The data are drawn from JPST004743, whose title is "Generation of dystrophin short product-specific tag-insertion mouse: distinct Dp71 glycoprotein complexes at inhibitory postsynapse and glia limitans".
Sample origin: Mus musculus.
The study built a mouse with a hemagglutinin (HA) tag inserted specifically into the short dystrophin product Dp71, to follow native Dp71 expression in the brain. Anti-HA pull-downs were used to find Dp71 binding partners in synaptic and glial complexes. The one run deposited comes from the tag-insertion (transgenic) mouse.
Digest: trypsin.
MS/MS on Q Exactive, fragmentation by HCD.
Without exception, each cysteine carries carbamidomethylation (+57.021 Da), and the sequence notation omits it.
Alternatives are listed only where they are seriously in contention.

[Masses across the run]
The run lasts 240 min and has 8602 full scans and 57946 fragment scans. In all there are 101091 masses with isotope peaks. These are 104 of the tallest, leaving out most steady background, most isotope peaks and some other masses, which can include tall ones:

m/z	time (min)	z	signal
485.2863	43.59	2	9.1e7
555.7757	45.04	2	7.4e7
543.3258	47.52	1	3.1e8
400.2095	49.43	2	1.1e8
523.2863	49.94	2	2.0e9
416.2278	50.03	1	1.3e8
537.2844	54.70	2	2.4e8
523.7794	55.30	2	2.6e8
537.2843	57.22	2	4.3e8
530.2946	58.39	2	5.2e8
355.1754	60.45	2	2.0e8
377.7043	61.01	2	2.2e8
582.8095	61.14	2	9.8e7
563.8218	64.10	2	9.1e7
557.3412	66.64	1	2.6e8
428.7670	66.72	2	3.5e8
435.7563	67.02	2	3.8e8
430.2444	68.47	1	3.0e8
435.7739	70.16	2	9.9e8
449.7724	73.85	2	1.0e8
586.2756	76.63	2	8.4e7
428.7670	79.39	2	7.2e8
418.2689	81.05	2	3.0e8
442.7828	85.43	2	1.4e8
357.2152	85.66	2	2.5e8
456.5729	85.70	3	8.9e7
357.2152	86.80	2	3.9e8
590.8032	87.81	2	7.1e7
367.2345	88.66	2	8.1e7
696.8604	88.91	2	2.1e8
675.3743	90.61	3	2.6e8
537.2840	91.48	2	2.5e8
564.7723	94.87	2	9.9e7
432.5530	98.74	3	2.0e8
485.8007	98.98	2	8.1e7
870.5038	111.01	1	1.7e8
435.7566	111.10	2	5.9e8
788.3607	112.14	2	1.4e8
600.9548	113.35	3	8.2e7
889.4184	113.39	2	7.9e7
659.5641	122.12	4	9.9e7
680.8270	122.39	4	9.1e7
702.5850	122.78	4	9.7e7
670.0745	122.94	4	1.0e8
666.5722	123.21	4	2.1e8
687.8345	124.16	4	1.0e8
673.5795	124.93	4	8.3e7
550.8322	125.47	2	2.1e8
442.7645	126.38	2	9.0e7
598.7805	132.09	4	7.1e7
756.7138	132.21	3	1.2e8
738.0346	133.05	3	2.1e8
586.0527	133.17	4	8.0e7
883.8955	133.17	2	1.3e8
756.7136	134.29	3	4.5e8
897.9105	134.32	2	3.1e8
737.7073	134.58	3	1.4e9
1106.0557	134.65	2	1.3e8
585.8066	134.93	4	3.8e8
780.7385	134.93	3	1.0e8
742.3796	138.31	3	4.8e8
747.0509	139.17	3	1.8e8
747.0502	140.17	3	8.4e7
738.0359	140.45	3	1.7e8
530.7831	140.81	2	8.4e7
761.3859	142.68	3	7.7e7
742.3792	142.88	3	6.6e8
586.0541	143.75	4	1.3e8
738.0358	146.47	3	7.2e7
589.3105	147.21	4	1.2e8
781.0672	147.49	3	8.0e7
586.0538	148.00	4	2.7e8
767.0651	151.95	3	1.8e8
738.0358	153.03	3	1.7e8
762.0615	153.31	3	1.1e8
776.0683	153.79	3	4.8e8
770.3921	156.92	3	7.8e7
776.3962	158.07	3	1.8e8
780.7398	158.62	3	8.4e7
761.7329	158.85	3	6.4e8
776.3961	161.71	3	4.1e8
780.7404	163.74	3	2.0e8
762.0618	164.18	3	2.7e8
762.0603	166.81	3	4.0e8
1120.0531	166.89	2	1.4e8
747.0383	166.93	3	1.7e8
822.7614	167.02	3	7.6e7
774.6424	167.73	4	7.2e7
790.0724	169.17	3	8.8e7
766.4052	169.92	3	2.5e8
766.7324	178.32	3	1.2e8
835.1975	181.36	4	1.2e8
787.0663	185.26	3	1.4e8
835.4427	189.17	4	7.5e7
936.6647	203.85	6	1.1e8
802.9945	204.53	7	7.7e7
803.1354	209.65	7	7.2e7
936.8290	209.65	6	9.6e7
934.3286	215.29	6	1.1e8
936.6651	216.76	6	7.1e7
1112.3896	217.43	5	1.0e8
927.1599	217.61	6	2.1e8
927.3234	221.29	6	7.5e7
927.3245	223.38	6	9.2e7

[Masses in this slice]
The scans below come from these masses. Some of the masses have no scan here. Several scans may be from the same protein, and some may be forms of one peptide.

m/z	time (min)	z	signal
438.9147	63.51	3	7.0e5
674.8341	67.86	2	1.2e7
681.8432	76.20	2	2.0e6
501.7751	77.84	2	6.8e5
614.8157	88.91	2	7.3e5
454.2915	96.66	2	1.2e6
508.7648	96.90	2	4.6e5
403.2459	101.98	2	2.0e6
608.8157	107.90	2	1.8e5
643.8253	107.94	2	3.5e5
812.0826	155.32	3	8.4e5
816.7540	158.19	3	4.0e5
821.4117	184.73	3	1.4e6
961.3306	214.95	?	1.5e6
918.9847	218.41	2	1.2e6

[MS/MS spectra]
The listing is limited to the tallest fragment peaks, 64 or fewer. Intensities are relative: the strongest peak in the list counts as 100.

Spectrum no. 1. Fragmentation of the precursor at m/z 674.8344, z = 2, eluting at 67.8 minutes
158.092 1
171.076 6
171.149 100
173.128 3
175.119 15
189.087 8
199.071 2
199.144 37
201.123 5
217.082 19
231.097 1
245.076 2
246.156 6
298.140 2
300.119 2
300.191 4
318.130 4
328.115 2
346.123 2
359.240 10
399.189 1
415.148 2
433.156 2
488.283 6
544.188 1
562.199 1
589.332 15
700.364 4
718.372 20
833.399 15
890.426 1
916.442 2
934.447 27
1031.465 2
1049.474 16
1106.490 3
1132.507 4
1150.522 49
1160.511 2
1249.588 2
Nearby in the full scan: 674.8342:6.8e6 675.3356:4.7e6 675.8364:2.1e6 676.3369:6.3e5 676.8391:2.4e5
Plausible peptides:
1. VVTDTDETELAR (99%)
Source protein: Eukaryotic translation initiation factor 2 subunit 1 (Eif2s1, Q6ZWX6)
Labelled peaks:
158.092 1 y1-NH3
171.076 6 ?
171.149 100 a2
173.128 3 int VT-CO
175.119 15 y1
189.087 8 int TD-CO
199.071 2 int TD-H2O
199.144 37 b2
201.123 5 int VT
217.082 19 int TD
231.097 1 int ET
245.076 2 int DE
246.156 6 y2
298.140 2 ?
300.119 2 int TDT-H2O
300.191 4 b3
318.130 4 int TDT
328.115 2 int TDE-H2O
346.123 2 int TDE
359.240 10 y3
399.189 1 ?
415.148 2 ?
433.156 2 int TDTD
488.283 6 y4
544.188 1 ?
562.199 1 ?
589.332 15 y5
700.364 4 y6-H2O
718.372 20 y6
833.399 15 y7
890.426 1 ?
916.442 2 y8-H2O
934.447 27 y8
1031.465 2 y9-H2O
1049.474 16 y9
1106.490 3 ?
1132.507 4 y10-H2O
1150.522 49 y10
1160.511 2 ?
1249.588 2 y11

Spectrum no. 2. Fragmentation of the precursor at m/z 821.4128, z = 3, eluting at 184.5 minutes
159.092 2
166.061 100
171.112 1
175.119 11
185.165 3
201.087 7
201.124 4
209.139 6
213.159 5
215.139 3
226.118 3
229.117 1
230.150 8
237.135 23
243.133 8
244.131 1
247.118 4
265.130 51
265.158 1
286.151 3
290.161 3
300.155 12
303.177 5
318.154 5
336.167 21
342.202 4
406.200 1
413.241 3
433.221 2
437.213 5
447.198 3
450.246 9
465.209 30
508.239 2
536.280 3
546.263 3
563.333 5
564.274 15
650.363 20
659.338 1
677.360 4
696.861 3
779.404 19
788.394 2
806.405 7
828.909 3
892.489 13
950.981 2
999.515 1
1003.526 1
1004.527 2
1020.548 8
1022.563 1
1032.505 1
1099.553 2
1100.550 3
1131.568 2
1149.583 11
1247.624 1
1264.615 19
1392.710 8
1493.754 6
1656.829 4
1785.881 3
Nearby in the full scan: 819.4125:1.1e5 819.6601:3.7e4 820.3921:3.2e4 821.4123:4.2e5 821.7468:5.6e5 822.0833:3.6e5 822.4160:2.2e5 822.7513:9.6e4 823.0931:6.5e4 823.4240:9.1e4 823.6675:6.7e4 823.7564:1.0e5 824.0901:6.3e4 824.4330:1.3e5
Plausible peptides:
1. [Formyl]-HVAEVLEYTKDEQLESLFQR (90%)
Source protein: Eukaryotic translation initiation factor 2 subunit 1 (Eif2s1, Q6ZWX6)
Labelled peaks:
159.092 2 ?
166.061 100 b1
171.112 1 int VA
175.119 11 y1
185.165 3 int VL-CO
201.087 7 int AE
201.124 4 int SL
209.139 6 ?
213.159 5 int VL
215.139 3 int LE-CO
226.118 3 ?
229.117 1 int EV
230.150 8 int TK
237.135 23 a2
243.133 8 int LE
244.131 1 int KD
247.118 4 b2-H2O
265.130 51 b2
265.158 1 ?
286.151 3 y2-NH3
290.161 3 ?
300.155 12 int VAE
303.177 5 y2
318.154 5 b3-H2O
336.167 21 b3
342.202 4 int EVL
406.200 1 int LEY
413.241 3 int AEVL
433.221 2 y3-NH3
437.213 5 a4
447.198 3 b4-H2O
450.246 9 y3
465.209 30 b4
508.239 2 int YTKD
536.280 3 a5
546.263 3 b5-H2O
563.333 5 y4
564.274 15 b5
650.363 20 y5
659.338 1 ?
677.360 4 b6
696.861 3 y11++
779.404 19 y6
788.394 2 b7-H2O
806.405 7 b7
828.909 3 y13++
892.489 13 y7
950.981 2 ?
999.515 1 y16++
1003.526 1 y8-NH3
1004.527 2 y8-NH3 M+1
1020.548 8 y8
1022.563 1 ?
1032.505 1 ?
1099.553 2 y18++
1100.550 3 ?
1131.568 2 ?
1149.583 11 y9
1247.624 1 ?
1264.615 19 y10
1392.710 8 y11
1493.754 6 y12
1656.829 4 y13
1785.881 3 y14

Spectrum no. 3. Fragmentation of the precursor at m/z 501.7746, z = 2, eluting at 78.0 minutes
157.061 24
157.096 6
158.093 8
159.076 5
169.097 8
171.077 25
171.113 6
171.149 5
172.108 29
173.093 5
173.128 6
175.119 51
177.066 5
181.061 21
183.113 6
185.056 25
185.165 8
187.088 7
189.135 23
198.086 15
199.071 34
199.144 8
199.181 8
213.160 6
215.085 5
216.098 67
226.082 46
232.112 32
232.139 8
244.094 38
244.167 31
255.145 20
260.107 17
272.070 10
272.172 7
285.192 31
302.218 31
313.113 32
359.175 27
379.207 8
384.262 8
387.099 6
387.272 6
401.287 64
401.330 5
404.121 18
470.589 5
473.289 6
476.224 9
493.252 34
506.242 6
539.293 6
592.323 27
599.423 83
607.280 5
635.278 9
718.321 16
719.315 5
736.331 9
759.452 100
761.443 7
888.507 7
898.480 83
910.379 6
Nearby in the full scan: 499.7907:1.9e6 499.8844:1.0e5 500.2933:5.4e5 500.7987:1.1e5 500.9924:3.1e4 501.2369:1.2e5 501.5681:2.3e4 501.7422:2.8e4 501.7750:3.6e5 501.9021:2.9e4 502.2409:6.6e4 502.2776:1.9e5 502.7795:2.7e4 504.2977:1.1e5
Plausible peptides:
1. NECVVVIR[Methyl] (85%)
Source protein: Eukaryotic translation initiation factor 2 subunit 1 (Eif2s1, Q6ZWX6)
Labelled peaks:
157.061 24 ?
157.096 6 ?
158.093 8 ?
159.076 5 ?
169.097 8 ?
171.077 25 ?
171.113 6 ?
171.149 5 int VV-CO
172.108 29 y1-NH3
173.093 5 ?
173.128 6 ?
175.119 51 ?
177.066 5 ?
181.061 21 ?
183.113 6 ?
185.056 25 ?
185.165 8 int VI-CO
187.088 7 ?
189.135 23 y1
198.086 15 ?
199.071 34 ?
199.144 8 int VV
199.181 8 ?
213.160 6 int VI
215.085 5 ?
216.098 67 a2
226.082 46 b2-H2O
232.112 32 int CV-CO
232.139 8 ?
244.094 38 b2
244.167 31 ?
255.145 20 ?
260.107 17 int CV
272.070 10 ?
272.172 7 ?
285.192 31 y2-NH3
302.218 31 y2
313.113 32 ?
359.175 27 int CVV
379.207 8 ?
384.262 8 y3-NH3
387.099 6 b3-NH3
387.272 6 ?
401.287 64 y3
401.330 5 ?
404.121 18 b3
470.589 5 ?
473.289 6 ?
476.224 9 ?
493.252 34 precursor-NH3++
506.242 6 ?
539.293 6 ?
592.323 27 ?
599.423 83 y5
607.280 5 ?
635.278 9 ?
718.321 16 ?
719.315 5 ?
736.331 9 ?
759.452 100 y6
761.443 7 ?
888.507 7 y7
898.480 83 ?
910.379 6 ?

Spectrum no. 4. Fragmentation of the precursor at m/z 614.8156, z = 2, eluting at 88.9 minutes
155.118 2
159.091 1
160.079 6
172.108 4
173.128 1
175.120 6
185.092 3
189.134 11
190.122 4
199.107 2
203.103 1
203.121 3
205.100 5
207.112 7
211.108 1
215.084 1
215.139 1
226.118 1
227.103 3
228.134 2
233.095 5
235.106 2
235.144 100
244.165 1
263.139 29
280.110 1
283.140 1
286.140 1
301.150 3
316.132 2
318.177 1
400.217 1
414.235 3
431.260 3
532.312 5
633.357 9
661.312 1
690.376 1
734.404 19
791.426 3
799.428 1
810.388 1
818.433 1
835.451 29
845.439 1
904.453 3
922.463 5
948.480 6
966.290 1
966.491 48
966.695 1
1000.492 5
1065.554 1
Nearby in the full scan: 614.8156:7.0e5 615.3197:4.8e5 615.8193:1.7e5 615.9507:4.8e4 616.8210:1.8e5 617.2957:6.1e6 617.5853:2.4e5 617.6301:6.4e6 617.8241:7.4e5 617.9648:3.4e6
Plausible peptides:
1. YVMTTTTLER[Methyl] (70%)
2. YVMTTTTLE[Methyl]R (15%)
Source protein: Eukaryotic translation initiation factor 2 subunit 1 (Eif2s1, Q6ZWX6)
Labelled peaks (best match):
155.118 2 ?
159.091 1 ?
160.079 6 ?
172.108 4 y1-NH3
173.128 1 ?
175.120 6 ?
185.092 3 int TT-H2O
189.134 11 y1
190.122 4 ?
199.107 2 ?
203.103 1 int TT
203.121 3 ?
205.100 5 int MT-CO
207.112 7 ?
211.108 1 ?
215.084 1 int MT-H2O
215.139 1 int TL
226.118 1 ?
227.103 3 ?
228.134 2 ?
233.095 5 int MT
235.106 2 ?
235.144 100 a2
244.165 1 ?
263.139 29 b2
280.110 1 ?
283.140 1 ?
286.140 1 ?
301.150 3 y2-NH3
316.132 2 ?
318.177 1 y2
400.217 1 ?
414.235 3 y3-NH3
431.260 3 y3
532.312 5 y4
633.357 9 y5
661.312 1 ?
690.376 1 ?
734.404 19 y6
791.426 3 ?
799.428 1 ?
810.388 1 ?
818.433 1 ?
835.451 29 y7
845.439 1 ?
904.453 3 ?
922.463 5 ?
948.480 6 y8-H2O
966.290 1 ?
966.491 48 y8
966.695 1 ?
1000.492 5 ?
1065.554 1 y9

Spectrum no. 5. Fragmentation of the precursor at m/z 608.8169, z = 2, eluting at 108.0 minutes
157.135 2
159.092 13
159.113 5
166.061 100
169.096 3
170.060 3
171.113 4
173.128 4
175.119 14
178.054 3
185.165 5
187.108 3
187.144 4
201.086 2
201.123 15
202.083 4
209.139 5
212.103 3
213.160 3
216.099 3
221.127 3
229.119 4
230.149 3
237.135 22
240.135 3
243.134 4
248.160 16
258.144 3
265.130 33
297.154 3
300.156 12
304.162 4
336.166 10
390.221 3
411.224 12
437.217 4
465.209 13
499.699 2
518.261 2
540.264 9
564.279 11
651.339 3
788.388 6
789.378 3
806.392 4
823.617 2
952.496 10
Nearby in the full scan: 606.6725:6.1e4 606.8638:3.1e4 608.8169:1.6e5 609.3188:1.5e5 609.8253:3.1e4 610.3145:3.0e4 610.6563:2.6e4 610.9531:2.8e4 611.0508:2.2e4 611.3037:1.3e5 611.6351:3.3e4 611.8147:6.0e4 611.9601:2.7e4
Relative to scan 2, this peptide measures about 1245.60 Da lighter. Shared peaks include that scan's b1, b2, b3, b4 and b5. Moved by the same mass: that scan's y12 to 248.160 (y2 here), y13 to 411.224 (y3 here).
Plausible peptides:
1. [Formyl]-HVAEVLEYTK (90%)
Source protein: Eukaryotic translation initiation factor 2 subunit 1 (Eif2s1, Q6ZWX6)
Labelled peaks:
157.135 2 ?
159.092 13 ?
159.113 5 ?
166.061 100 b1
169.096 3 ?
170.060 3 ?
171.113 4 int VA
173.128 4 ?
175.119 14 ?
178.054 3 ?
185.165 5 int VL-CO
187.108 3 ?
187.144 4 ?
201.086 2 int AE
201.123 15 int EV-CO
202.083 4 ?
209.139 5 ?
212.103 3 ?
213.160 3 int VL
216.099 3 ?
221.127 3 ?
229.119 4 int EV
230.149 3 y2-H2O
237.135 22 a2
240.135 3 ?
243.134 4 int LE
248.160 16 y2
258.144 3 ?
265.130 33 b2
297.154 3 ?
300.156 12 int VAE
304.162 4 ?
336.166 10 b3
390.221 3 ?
411.224 12 y3
437.217 4 a4
465.209 13 b4
499.699 2 ?
518.261 2 ?
540.264 9 y4
564.279 11 b5
651.339 3 ?
788.388 6 b7-H2O
789.378 3 ?
806.392 4 ?
823.617 2 ?
952.496 10 y8

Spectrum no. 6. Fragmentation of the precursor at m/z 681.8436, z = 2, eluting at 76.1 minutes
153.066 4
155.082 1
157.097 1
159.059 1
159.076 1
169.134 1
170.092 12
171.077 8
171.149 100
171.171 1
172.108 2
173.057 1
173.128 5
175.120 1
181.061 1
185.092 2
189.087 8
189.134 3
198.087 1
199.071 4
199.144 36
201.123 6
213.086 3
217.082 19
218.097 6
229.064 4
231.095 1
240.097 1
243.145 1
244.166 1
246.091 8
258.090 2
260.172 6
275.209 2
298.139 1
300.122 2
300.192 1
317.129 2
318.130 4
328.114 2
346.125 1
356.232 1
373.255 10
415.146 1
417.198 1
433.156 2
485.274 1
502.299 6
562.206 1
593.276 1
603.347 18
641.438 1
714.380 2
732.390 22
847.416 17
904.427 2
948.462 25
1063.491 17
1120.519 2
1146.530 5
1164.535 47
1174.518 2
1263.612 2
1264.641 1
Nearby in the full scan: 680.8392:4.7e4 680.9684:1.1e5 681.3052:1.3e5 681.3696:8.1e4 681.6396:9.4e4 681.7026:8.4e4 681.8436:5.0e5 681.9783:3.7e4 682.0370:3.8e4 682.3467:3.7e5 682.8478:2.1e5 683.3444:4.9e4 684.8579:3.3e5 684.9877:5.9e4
Relative to scan 1, the neutral mass is about 14.02 Da heavier. Shared peaks include scan 1's b2 and b3. Shifted by that mass: that scan's y1 to 189.134, y2 to 260.172, y3 to 373.255, y4 to 502.299, y5 to 603.347.
Plausible peptides:
1. VVTDTDETELAR[Methyl] (90%)
Source protein: Eukaryotic translation initiation factor 2 subunit 1 (Eif2s1, Q6ZWX6)
Labelled peaks:
153.066 4 ?
155.082 1 ?
157.097 1 ?
159.059 1 ?
159.076 1 ?
169.134 1 ?
170.092 12 ?
171.077 8 ?
171.149 100 a2
171.171 1 ?
172.108 2 y1-NH3
173.057 1 ?
173.128 5 int VT-CO
175.120 1 ?
181.061 1 ?
185.092 2 ?
189.087 8 int TD-CO
189.134 3 y1
198.087 1 ?
199.071 4 int TD-H2O
199.144 36 b2
201.123 6 int VT
213.086 3 ?
217.082 19 int TD
218.097 6 ?
229.064 4 ?
231.095 1 ?
240.097 1 ?
243.145 1 y2-NH3
244.166 1 ?
246.091 8 ?
258.090 2 ?
260.172 6 y2
275.209 2 ?
298.139 1 ?
300.122 2 int TDT-H2O
300.192 1 b3
317.129 2 ?
318.130 4 int TDT
328.114 2 int TDE-H2O
346.125 1 int TDE
356.232 1 y3-NH3
373.255 10 y3
415.146 1 ?
417.198 1 int VTDT
433.156 2 int TDTD
485.274 1 y4-NH3
502.299 6 y4
562.206 1 ?
593.276 1 ?
603.347 18 y5
641.438 1 ?
714.380 2 y6-H2O
732.390 22 y6
847.416 17 y7
904.427 2 ?
948.462 25 y8
1063.491 17 y9
1120.519 2 ?
1146.530 5 y10-H2O
1164.535 47 y10
1174.518 2 ?
1263.612 2 y11
1264.641 1 ?

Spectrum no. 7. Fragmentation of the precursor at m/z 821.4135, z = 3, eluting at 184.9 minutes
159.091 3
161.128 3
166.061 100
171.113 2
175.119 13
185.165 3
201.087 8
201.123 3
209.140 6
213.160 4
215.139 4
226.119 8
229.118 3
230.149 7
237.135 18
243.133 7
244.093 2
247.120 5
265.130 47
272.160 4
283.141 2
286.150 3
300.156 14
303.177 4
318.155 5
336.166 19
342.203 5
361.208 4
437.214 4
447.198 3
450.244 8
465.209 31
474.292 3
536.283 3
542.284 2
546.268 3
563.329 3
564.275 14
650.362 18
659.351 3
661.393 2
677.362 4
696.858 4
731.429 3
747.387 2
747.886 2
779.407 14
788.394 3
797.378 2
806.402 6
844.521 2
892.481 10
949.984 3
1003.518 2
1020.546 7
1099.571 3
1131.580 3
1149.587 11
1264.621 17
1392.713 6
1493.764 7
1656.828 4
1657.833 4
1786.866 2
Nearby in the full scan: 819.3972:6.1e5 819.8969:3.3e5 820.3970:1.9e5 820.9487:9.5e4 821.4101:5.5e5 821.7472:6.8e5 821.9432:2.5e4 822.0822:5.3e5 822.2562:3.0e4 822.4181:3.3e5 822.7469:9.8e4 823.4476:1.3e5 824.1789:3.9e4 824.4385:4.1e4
The same precursor as scan 2 and at about the same time. Shared peaks include that scan's y8, y9, y10, y11, y11++, y12, y13 and y18++.
Plausible peptides:
1. [Formyl]-HVAEVLEYTKDEQLESLFQR (90%)
Source protein: Eukaryotic translation initiation factor 2 subunit 1 (Eif2s1, Q6ZWX6)
Labelled peaks:
159.091 3 ?
161.128 3 ?
166.061 100 b1
171.113 2 int VA
175.119 13 y1
185.165 3 int VL-CO
201.087 8 int AE
201.123 3 int SL
209.140 6 ?
213.160 4 int VL
215.139 4 int LE-CO
226.119 8 ?
229.118 3 int EV
230.149 7 int TK
237.135 18 a2
243.133 7 int LE
244.093 2 ?
247.120 5 b2-H2O
265.130 47 b2
272.160 4 ?
283.141 2 ?
286.150 3 y2-NH3
300.156 14 int VAE
303.177 4 y2
318.155 5 b3-H2O
336.166 19 b3
342.203 5 int EVL
361.208 4 ?
437.214 4 a4
447.198 3 b4-H2O
450.244 8 y3
465.209 31 b4
474.292 3 ?
536.283 3 a5
542.284 2 ?
546.268 3 b5-H2O
563.329 3 y4
564.275 14 b5
650.362 18 y5
659.351 3 b6-H2O
661.393 2 ?
677.362 4 b6
696.858 4 y11++
731.429 3 ?
747.387 2 y12++
747.886 2 y12++ M+1
779.407 14 y6
788.394 3 b7-H2O
797.378 2 ?
806.402 6 b7
844.521 2 ?
892.481 10 y7
949.984 3 y15++
1003.518 2 y8-NH3
1020.546 7 y8
1099.571 3 y18++
1131.580 3 y9-H2O
1149.587 11 y9
1264.621 17 y10
1392.713 6 y11
1493.764 7 y12
1656.828 4 y13
1657.833 4 y13 M+1
1786.866 2 ?

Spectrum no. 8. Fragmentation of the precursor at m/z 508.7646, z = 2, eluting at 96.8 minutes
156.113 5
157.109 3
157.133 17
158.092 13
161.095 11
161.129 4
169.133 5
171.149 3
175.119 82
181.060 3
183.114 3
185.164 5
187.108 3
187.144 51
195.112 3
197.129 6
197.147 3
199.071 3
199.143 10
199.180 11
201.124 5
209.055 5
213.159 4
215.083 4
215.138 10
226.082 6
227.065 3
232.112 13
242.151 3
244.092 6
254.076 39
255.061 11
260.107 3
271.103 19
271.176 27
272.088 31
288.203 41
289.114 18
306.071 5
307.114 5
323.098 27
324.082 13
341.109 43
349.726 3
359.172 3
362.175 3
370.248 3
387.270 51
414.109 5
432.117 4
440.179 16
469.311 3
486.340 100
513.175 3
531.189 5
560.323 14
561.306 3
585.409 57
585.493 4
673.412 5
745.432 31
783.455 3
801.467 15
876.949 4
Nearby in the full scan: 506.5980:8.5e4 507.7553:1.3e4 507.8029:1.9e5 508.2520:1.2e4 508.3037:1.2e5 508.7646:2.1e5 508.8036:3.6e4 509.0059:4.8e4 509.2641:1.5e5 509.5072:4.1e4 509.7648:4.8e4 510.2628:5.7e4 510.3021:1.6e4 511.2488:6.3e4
Plausible peptides:
1. [Formyl]-NECVVVIR (85%)
Source protein: Eukaryotic translation initiation factor 2 subunit 1 (Eif2s1, Q6ZWX6)
Labelled peaks:
156.113 5 ?
157.109 3 y1-H2O
157.133 17 ?
158.092 13 y1-NH3
161.095 11 ?
161.129 4 ?
169.133 5 ?
171.149 3 int VV-CO
175.119 82 y1
181.060 3 ?
183.114 3 ?
185.164 5 int VI-CO
187.108 3 ?
187.144 51 ?
195.112 3 ?
197.129 6 ?
197.147 3 ?
199.071 3 ?
199.143 10 int VV
199.180 11 ?
201.124 5 ?
209.055 5 ?
213.159 4 int VI
215.083 4 ?
215.138 10 ?
226.082 6 ?
227.065 3 ?
232.112 13 int CV-CO
242.151 3 ?
244.092 6 a2
254.076 39 b2-H2O
255.061 11 b2-NH3
260.107 3 int CV
271.103 19 ?
271.176 27 y2-NH3
272.088 31 b2
288.203 41 y2
289.114 18 ?
306.071 5 ?
307.114 5 ?
323.098 27 ?
324.082 13 ?
341.109 43 ?
349.726 3 ?
359.172 3 int CVV
362.175 3 ?
370.248 3 y3-NH3
387.270 51 y3
414.109 5 b3-H2O
432.117 4 b3
440.179 16 ?
469.311 3 y4-NH3
486.340 100 y4
513.175 3 b4-H2O
531.189 5 b4
560.323 14 ?
561.306 3 ?
585.409 57 y5
585.493 4 ?
673.412 5 ?
745.432 31 y6
783.455 3 ?
801.467 15 ?
876.949 4 ?

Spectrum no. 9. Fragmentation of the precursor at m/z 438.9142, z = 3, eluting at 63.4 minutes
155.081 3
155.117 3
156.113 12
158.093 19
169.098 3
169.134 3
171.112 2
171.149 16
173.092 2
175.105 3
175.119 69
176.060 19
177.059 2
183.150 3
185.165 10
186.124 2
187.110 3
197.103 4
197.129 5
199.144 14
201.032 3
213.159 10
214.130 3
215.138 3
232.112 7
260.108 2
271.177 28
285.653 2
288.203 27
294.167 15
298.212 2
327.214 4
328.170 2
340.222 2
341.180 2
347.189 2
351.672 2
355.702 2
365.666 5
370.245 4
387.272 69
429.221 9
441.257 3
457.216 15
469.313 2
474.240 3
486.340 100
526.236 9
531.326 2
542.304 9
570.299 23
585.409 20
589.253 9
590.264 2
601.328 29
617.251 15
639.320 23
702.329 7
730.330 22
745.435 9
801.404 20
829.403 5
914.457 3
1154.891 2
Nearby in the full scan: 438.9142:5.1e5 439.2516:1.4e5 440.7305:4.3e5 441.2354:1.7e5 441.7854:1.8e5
Against scan 8, the neutral mass is about 298.21 Da heavier. The peaks in common include that scan's y1, y2, y3, y4, y5 and y6. Shifted by that mass: scan 8's b2 to 570.299 (b5 here), b3 to 730.330 (b6 here), b4 to 829.403 (b7 here).
Plausible peptides:
1. IGRNECVVVIR (99%)
Source protein: Eukaryotic translation initiation factor 2 subunit 1 (Eif2s1, Q6ZWX6)
Labelled peaks:
155.081 3 ?
155.117 3 ?
156.113 12 ?
158.093 19 y1-NH3
169.098 3 ?
169.134 3 ?
171.112 2 b2
171.149 16 int VV-CO
173.092 2 ?
175.105 3 ?
175.119 69 y1
176.060 19 ?
177.059 2 ?
183.150 3 ?
185.165 10 int VI-CO
186.124 2 ?
187.110 3 ?
197.103 4 ?
197.129 5 ?
199.144 14 int VV
201.032 3 ?
213.159 10 int VI
214.130 3 int GR
215.138 3 ?
232.112 7 int CV-CO
260.108 2 int CV
271.177 28 y2-NH3
285.653 2 b5++
288.203 27 y2
294.167 15 ?
298.212 2 int VVV
327.214 4 b3
328.170 2 int GRN
340.222 2 ?
341.180 2 ?
347.189 2 ?
351.672 2 ?
355.702 2 ?
365.666 5 b6++
370.245 4 y3-NH3
387.272 69 y3
429.221 9 ?
441.257 3 b4
457.216 15 int GRNE
469.313 2 y4-NH3
474.240 3 ?
486.340 100 y4
526.236 9 ?
531.326 2 ?
542.304 9 a5
570.299 23 b5
585.409 20 y5
589.253 9 ?
590.264 2 ?
601.328 29 y10++
617.251 15 ?
639.320 23 ?
702.329 7 ?
730.330 22 b6
745.435 9 y6
801.404 20 a7
829.403 5 b7
914.457 3 ?
1154.891 2 ?

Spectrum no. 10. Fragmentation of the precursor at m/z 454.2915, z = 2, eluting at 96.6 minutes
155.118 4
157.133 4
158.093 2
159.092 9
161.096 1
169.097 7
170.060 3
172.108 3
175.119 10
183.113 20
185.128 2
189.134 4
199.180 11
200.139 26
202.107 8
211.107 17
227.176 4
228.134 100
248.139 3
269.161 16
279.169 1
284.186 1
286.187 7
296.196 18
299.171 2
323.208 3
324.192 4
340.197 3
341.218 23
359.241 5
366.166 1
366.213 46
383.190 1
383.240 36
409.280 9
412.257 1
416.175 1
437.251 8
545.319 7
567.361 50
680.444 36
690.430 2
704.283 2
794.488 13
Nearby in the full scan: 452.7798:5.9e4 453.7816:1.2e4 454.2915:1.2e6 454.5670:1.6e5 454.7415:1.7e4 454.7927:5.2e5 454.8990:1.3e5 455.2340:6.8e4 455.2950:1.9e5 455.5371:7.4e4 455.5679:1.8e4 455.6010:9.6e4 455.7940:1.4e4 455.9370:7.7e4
Plausible peptides:
1. INLIAPPR[Methyl] (90%)
Source protein: Eukaryotic translation initiation factor 2 subunit 1 (Eif2s1, Q6ZWX6)
Labelled peaks:
155.118 4 ?
157.133 4 int IA-CO
158.093 2 ?
159.092 9 ?
161.096 1 ?
169.097 7 int AP
170.060 3 ?
172.108 3 y1-NH3
175.119 10 ?
183.113 20 ?
185.128 2 int IA
189.134 4 y1
199.180 11 int LI-CO
200.139 26 a2
202.107 8 ?
211.107 17 b2-NH3
227.176 4 int LI
228.134 100 b2
248.139 3 ?
269.161 16 y2-NH3
279.169 1 ?
284.186 1 y5++
286.187 7 y2
296.196 18 ?
299.171 2 ?
323.208 3 b3-H2O
324.192 4 b3-NH3
340.197 3 ?
341.218 23 b3
359.241 5 ?
366.166 1 ?
366.213 46 y3-NH3
383.190 1 ?
383.240 36 y3
409.280 9 ?
412.257 1 int NLIA
416.175 1 ?
437.251 8 y4-NH3
545.319 7 ?
567.361 50 y5
680.444 36 y6
690.430 2 ?
704.283 2 ?
794.488 13 y7

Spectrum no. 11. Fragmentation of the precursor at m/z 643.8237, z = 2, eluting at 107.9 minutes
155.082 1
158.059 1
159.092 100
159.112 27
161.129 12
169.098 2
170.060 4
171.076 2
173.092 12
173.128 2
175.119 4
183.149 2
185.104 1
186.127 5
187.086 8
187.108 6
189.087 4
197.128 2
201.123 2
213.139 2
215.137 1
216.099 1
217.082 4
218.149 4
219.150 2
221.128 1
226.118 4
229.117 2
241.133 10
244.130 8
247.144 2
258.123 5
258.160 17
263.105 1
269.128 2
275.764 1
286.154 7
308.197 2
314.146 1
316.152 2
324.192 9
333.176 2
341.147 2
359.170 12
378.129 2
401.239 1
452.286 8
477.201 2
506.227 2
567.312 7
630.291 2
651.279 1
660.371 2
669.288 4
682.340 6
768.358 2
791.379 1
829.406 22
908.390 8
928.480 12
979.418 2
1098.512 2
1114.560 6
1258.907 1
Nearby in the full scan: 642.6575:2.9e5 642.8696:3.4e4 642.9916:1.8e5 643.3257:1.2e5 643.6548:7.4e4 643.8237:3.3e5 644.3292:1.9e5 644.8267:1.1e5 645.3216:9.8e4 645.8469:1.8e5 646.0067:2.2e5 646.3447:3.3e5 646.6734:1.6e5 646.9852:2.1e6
Plausible peptides: unassigned

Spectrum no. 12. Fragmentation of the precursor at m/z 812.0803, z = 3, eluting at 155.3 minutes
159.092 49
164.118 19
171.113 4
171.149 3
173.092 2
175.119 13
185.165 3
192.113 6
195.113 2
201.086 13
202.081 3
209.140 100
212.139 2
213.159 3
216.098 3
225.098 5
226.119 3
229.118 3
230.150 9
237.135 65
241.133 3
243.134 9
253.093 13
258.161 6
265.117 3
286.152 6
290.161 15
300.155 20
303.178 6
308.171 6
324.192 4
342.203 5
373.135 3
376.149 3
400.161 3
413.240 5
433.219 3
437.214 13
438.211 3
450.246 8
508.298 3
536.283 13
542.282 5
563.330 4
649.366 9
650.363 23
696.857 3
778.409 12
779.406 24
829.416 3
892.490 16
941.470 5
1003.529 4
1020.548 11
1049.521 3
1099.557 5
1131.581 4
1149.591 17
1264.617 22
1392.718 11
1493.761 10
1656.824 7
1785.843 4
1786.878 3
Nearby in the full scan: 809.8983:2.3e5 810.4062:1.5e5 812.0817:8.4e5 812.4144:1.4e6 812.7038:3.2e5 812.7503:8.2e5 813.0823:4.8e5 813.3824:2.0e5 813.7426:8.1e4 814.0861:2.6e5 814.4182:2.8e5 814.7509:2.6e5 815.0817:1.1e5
Against scan 2, the neutral mass is about 28.00 Da lighter. Recurring here: scan 2's y8, y9, y10, y11, y11++, y12, y13 and y18++. Shifted by that mass: scan 2's b2 to 237.135, b3 to 308.171, b4 to 437.214, b5 to 536.283, b6 to 649.366.
Plausible peptides:
1. HVAEVLEYTKDEQLESLFQR (99%)
Source protein: Eukaryotic translation initiation factor 2 subunit 1 (Eif2s1, Q6ZWX6)
Labelled peaks:
159.092 49 ?
164.118 19 ?
171.113 4 int VA
171.149 3 ?
173.092 2 int AE-CO
175.119 13 y1
185.165 3 int VL-CO
192.113 6 ?
195.113 2 ?
201.086 13 int AE
202.081 3 ?
209.140 100 a2
212.139 2 int TK-H2O
213.159 3 int VL
216.098 3 ?
225.098 5 ?
226.119 3 ?
229.118 3 int EV
230.150 9 int TK
237.135 65 b2
241.133 3 ?
243.134 9 int LE
253.093 13 ?
258.161 6 ?
265.117 3 int YT
286.152 6 y2-NH3
290.161 15 b3-H2O
300.155 20 int VAE
303.178 6 y2
308.171 6 b3
324.192 4 int EVL-H2O
342.203 5 int EVL
373.135 3 int DEQ
376.149 3 ?
400.161 3 ?
413.240 5 int AEVL
433.219 3 y3-NH3
437.214 13 b4
438.211 3 ?
450.246 8 y3
508.298 3 ?
536.283 13 b5
542.282 5 ?
563.330 4 y4
649.366 9 b6
650.363 23 y5
696.857 3 y11++
778.409 12 b7
779.406 24 y6
829.416 3 ?
892.490 16 y7
941.470 5 b8
1003.529 4 y8-NH3
1020.548 11 y8
1049.521 3 ?
1099.557 5 y18++
1131.581 4 y9-H2O
1149.591 17 y9
1264.617 22 y10
1392.718 11 y11
1493.761 10 y12
1656.824 7 y13
1785.843 4 ?
1786.878 3 ?

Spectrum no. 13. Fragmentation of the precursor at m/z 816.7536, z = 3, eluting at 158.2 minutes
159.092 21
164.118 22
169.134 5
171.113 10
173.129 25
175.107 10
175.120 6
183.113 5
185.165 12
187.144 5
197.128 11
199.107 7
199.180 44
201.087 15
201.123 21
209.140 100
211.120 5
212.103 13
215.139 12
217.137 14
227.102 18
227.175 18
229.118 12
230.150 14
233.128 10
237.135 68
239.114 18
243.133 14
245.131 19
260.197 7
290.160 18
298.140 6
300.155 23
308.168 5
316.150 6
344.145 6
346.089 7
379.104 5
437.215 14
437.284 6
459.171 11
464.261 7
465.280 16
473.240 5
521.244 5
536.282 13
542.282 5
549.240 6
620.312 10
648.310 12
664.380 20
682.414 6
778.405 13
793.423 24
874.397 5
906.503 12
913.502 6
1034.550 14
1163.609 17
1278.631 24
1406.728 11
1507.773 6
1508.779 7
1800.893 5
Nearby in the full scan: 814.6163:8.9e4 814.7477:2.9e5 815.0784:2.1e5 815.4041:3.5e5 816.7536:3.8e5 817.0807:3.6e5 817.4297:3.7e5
Relative to scan 12, the neutral mass is about 14.02 Da heavier. Shared peaks include that scan's b2, b3, b4, b5 and b7. Shifted by that mass: scan 12's y3 to 464.261, y5 to 664.380, y6 to 793.423, y7 to 906.503, y8 to 1034.550.
Plausible peptides:
1. HVAEVLEYTKDEQLESLFQR[Methyl] (60%)
Source protein: Eukaryotic translation initiation factor 2 subunit 1 (Eif2s1, Q6ZWX6), if the peptide is right
Labelled peaks:
159.092 21 ?
164.118 22 ?
169.134 5 ?
171.113 10 ?
173.129 25 ?
175.107 10 ?
175.120 6 ?
183.113 5 ?
185.165 12 ?
187.144 5 ?
197.128 11 ?
199.107 7 ?
199.180 44 ?
201.087 15 ?
201.123 21 ?
209.140 100 a2
211.120 5 ?
212.103 13 ?
215.139 12 ?
217.137 14 ?
227.102 18 ?
227.175 18 ?
229.118 12 ?
230.150 14 ?
233.128 10 ?
237.135 68 b2
239.114 18 ?
243.133 14 ?
245.131 19 ?
260.197 7 ?
290.160 18 b3-H2O
298.140 6 ?
300.155 23 int VAE
308.168 5 b3
316.150 6 ?
344.145 6 ?
346.089 7 ?
379.104 5 ?
437.215 14 b4
437.284 6 ?
459.171 11 ?
464.261 7 y3
465.280 16 ?
473.240 5 ?
521.244 5 ?
536.282 13 b5
542.282 5 ?
549.240 6 ?
620.312 10 ?
648.310 12 ?
664.380 20 y5
682.414 6 ?
778.405 13 b7
793.423 24 y6
874.397 5 ?
906.503 12 y7
913.502 6 ?
1034.550 14 y8
1163.609 17 y9
1278.631 24 y10
1406.728 11 y11
1507.773 6 y12
1508.779 7 y12 M+1
1800.893 5 ?

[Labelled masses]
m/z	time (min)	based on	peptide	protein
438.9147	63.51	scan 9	IGRNECVVVIR	Eif2s1
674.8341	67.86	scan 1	VVTDTDETELAR	Eif2s1
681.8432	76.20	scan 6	VVTDTDETELAR[Methyl]	Eif2s1
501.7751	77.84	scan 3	NECVVVIR[Methyl]	Eif2s1
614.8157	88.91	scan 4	YVMTTTTLER[Methyl] (site uncertain)	Eif2s1
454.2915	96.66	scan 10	INLIAPPR[Methyl]	Eif2s1
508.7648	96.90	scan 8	[Formyl]-NECVVVIR	Eif2s1
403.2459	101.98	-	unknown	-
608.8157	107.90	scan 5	[Formyl]-HVAEVLEYTK	Eif2s1
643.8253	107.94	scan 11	unknown	-
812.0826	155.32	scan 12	HVAEVLEYTKDEQLESLFQR	Eif2s1
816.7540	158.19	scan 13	HVAEVLEYTKDEQLESLFQR[Methyl] (uncertain)	Eif2s1, if the peptide is right
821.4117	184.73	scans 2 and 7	[Formyl]-HVAEVLEYTKDEQLESLFQR	Eif2s1
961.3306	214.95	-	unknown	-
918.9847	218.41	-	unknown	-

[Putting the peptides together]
- Scans 1, 2, 3, 4, 5, 6, 7, 8, 9, 10 and 12: 7 peptides of Eukaryotic translation initiation factor 2 subunit 1 (Eif2s1, Q6ZWX6). These scans cover residues 65-75, 114-133, 227-244 and 277-288 of its 315 residues. Scan 13 may belong here too.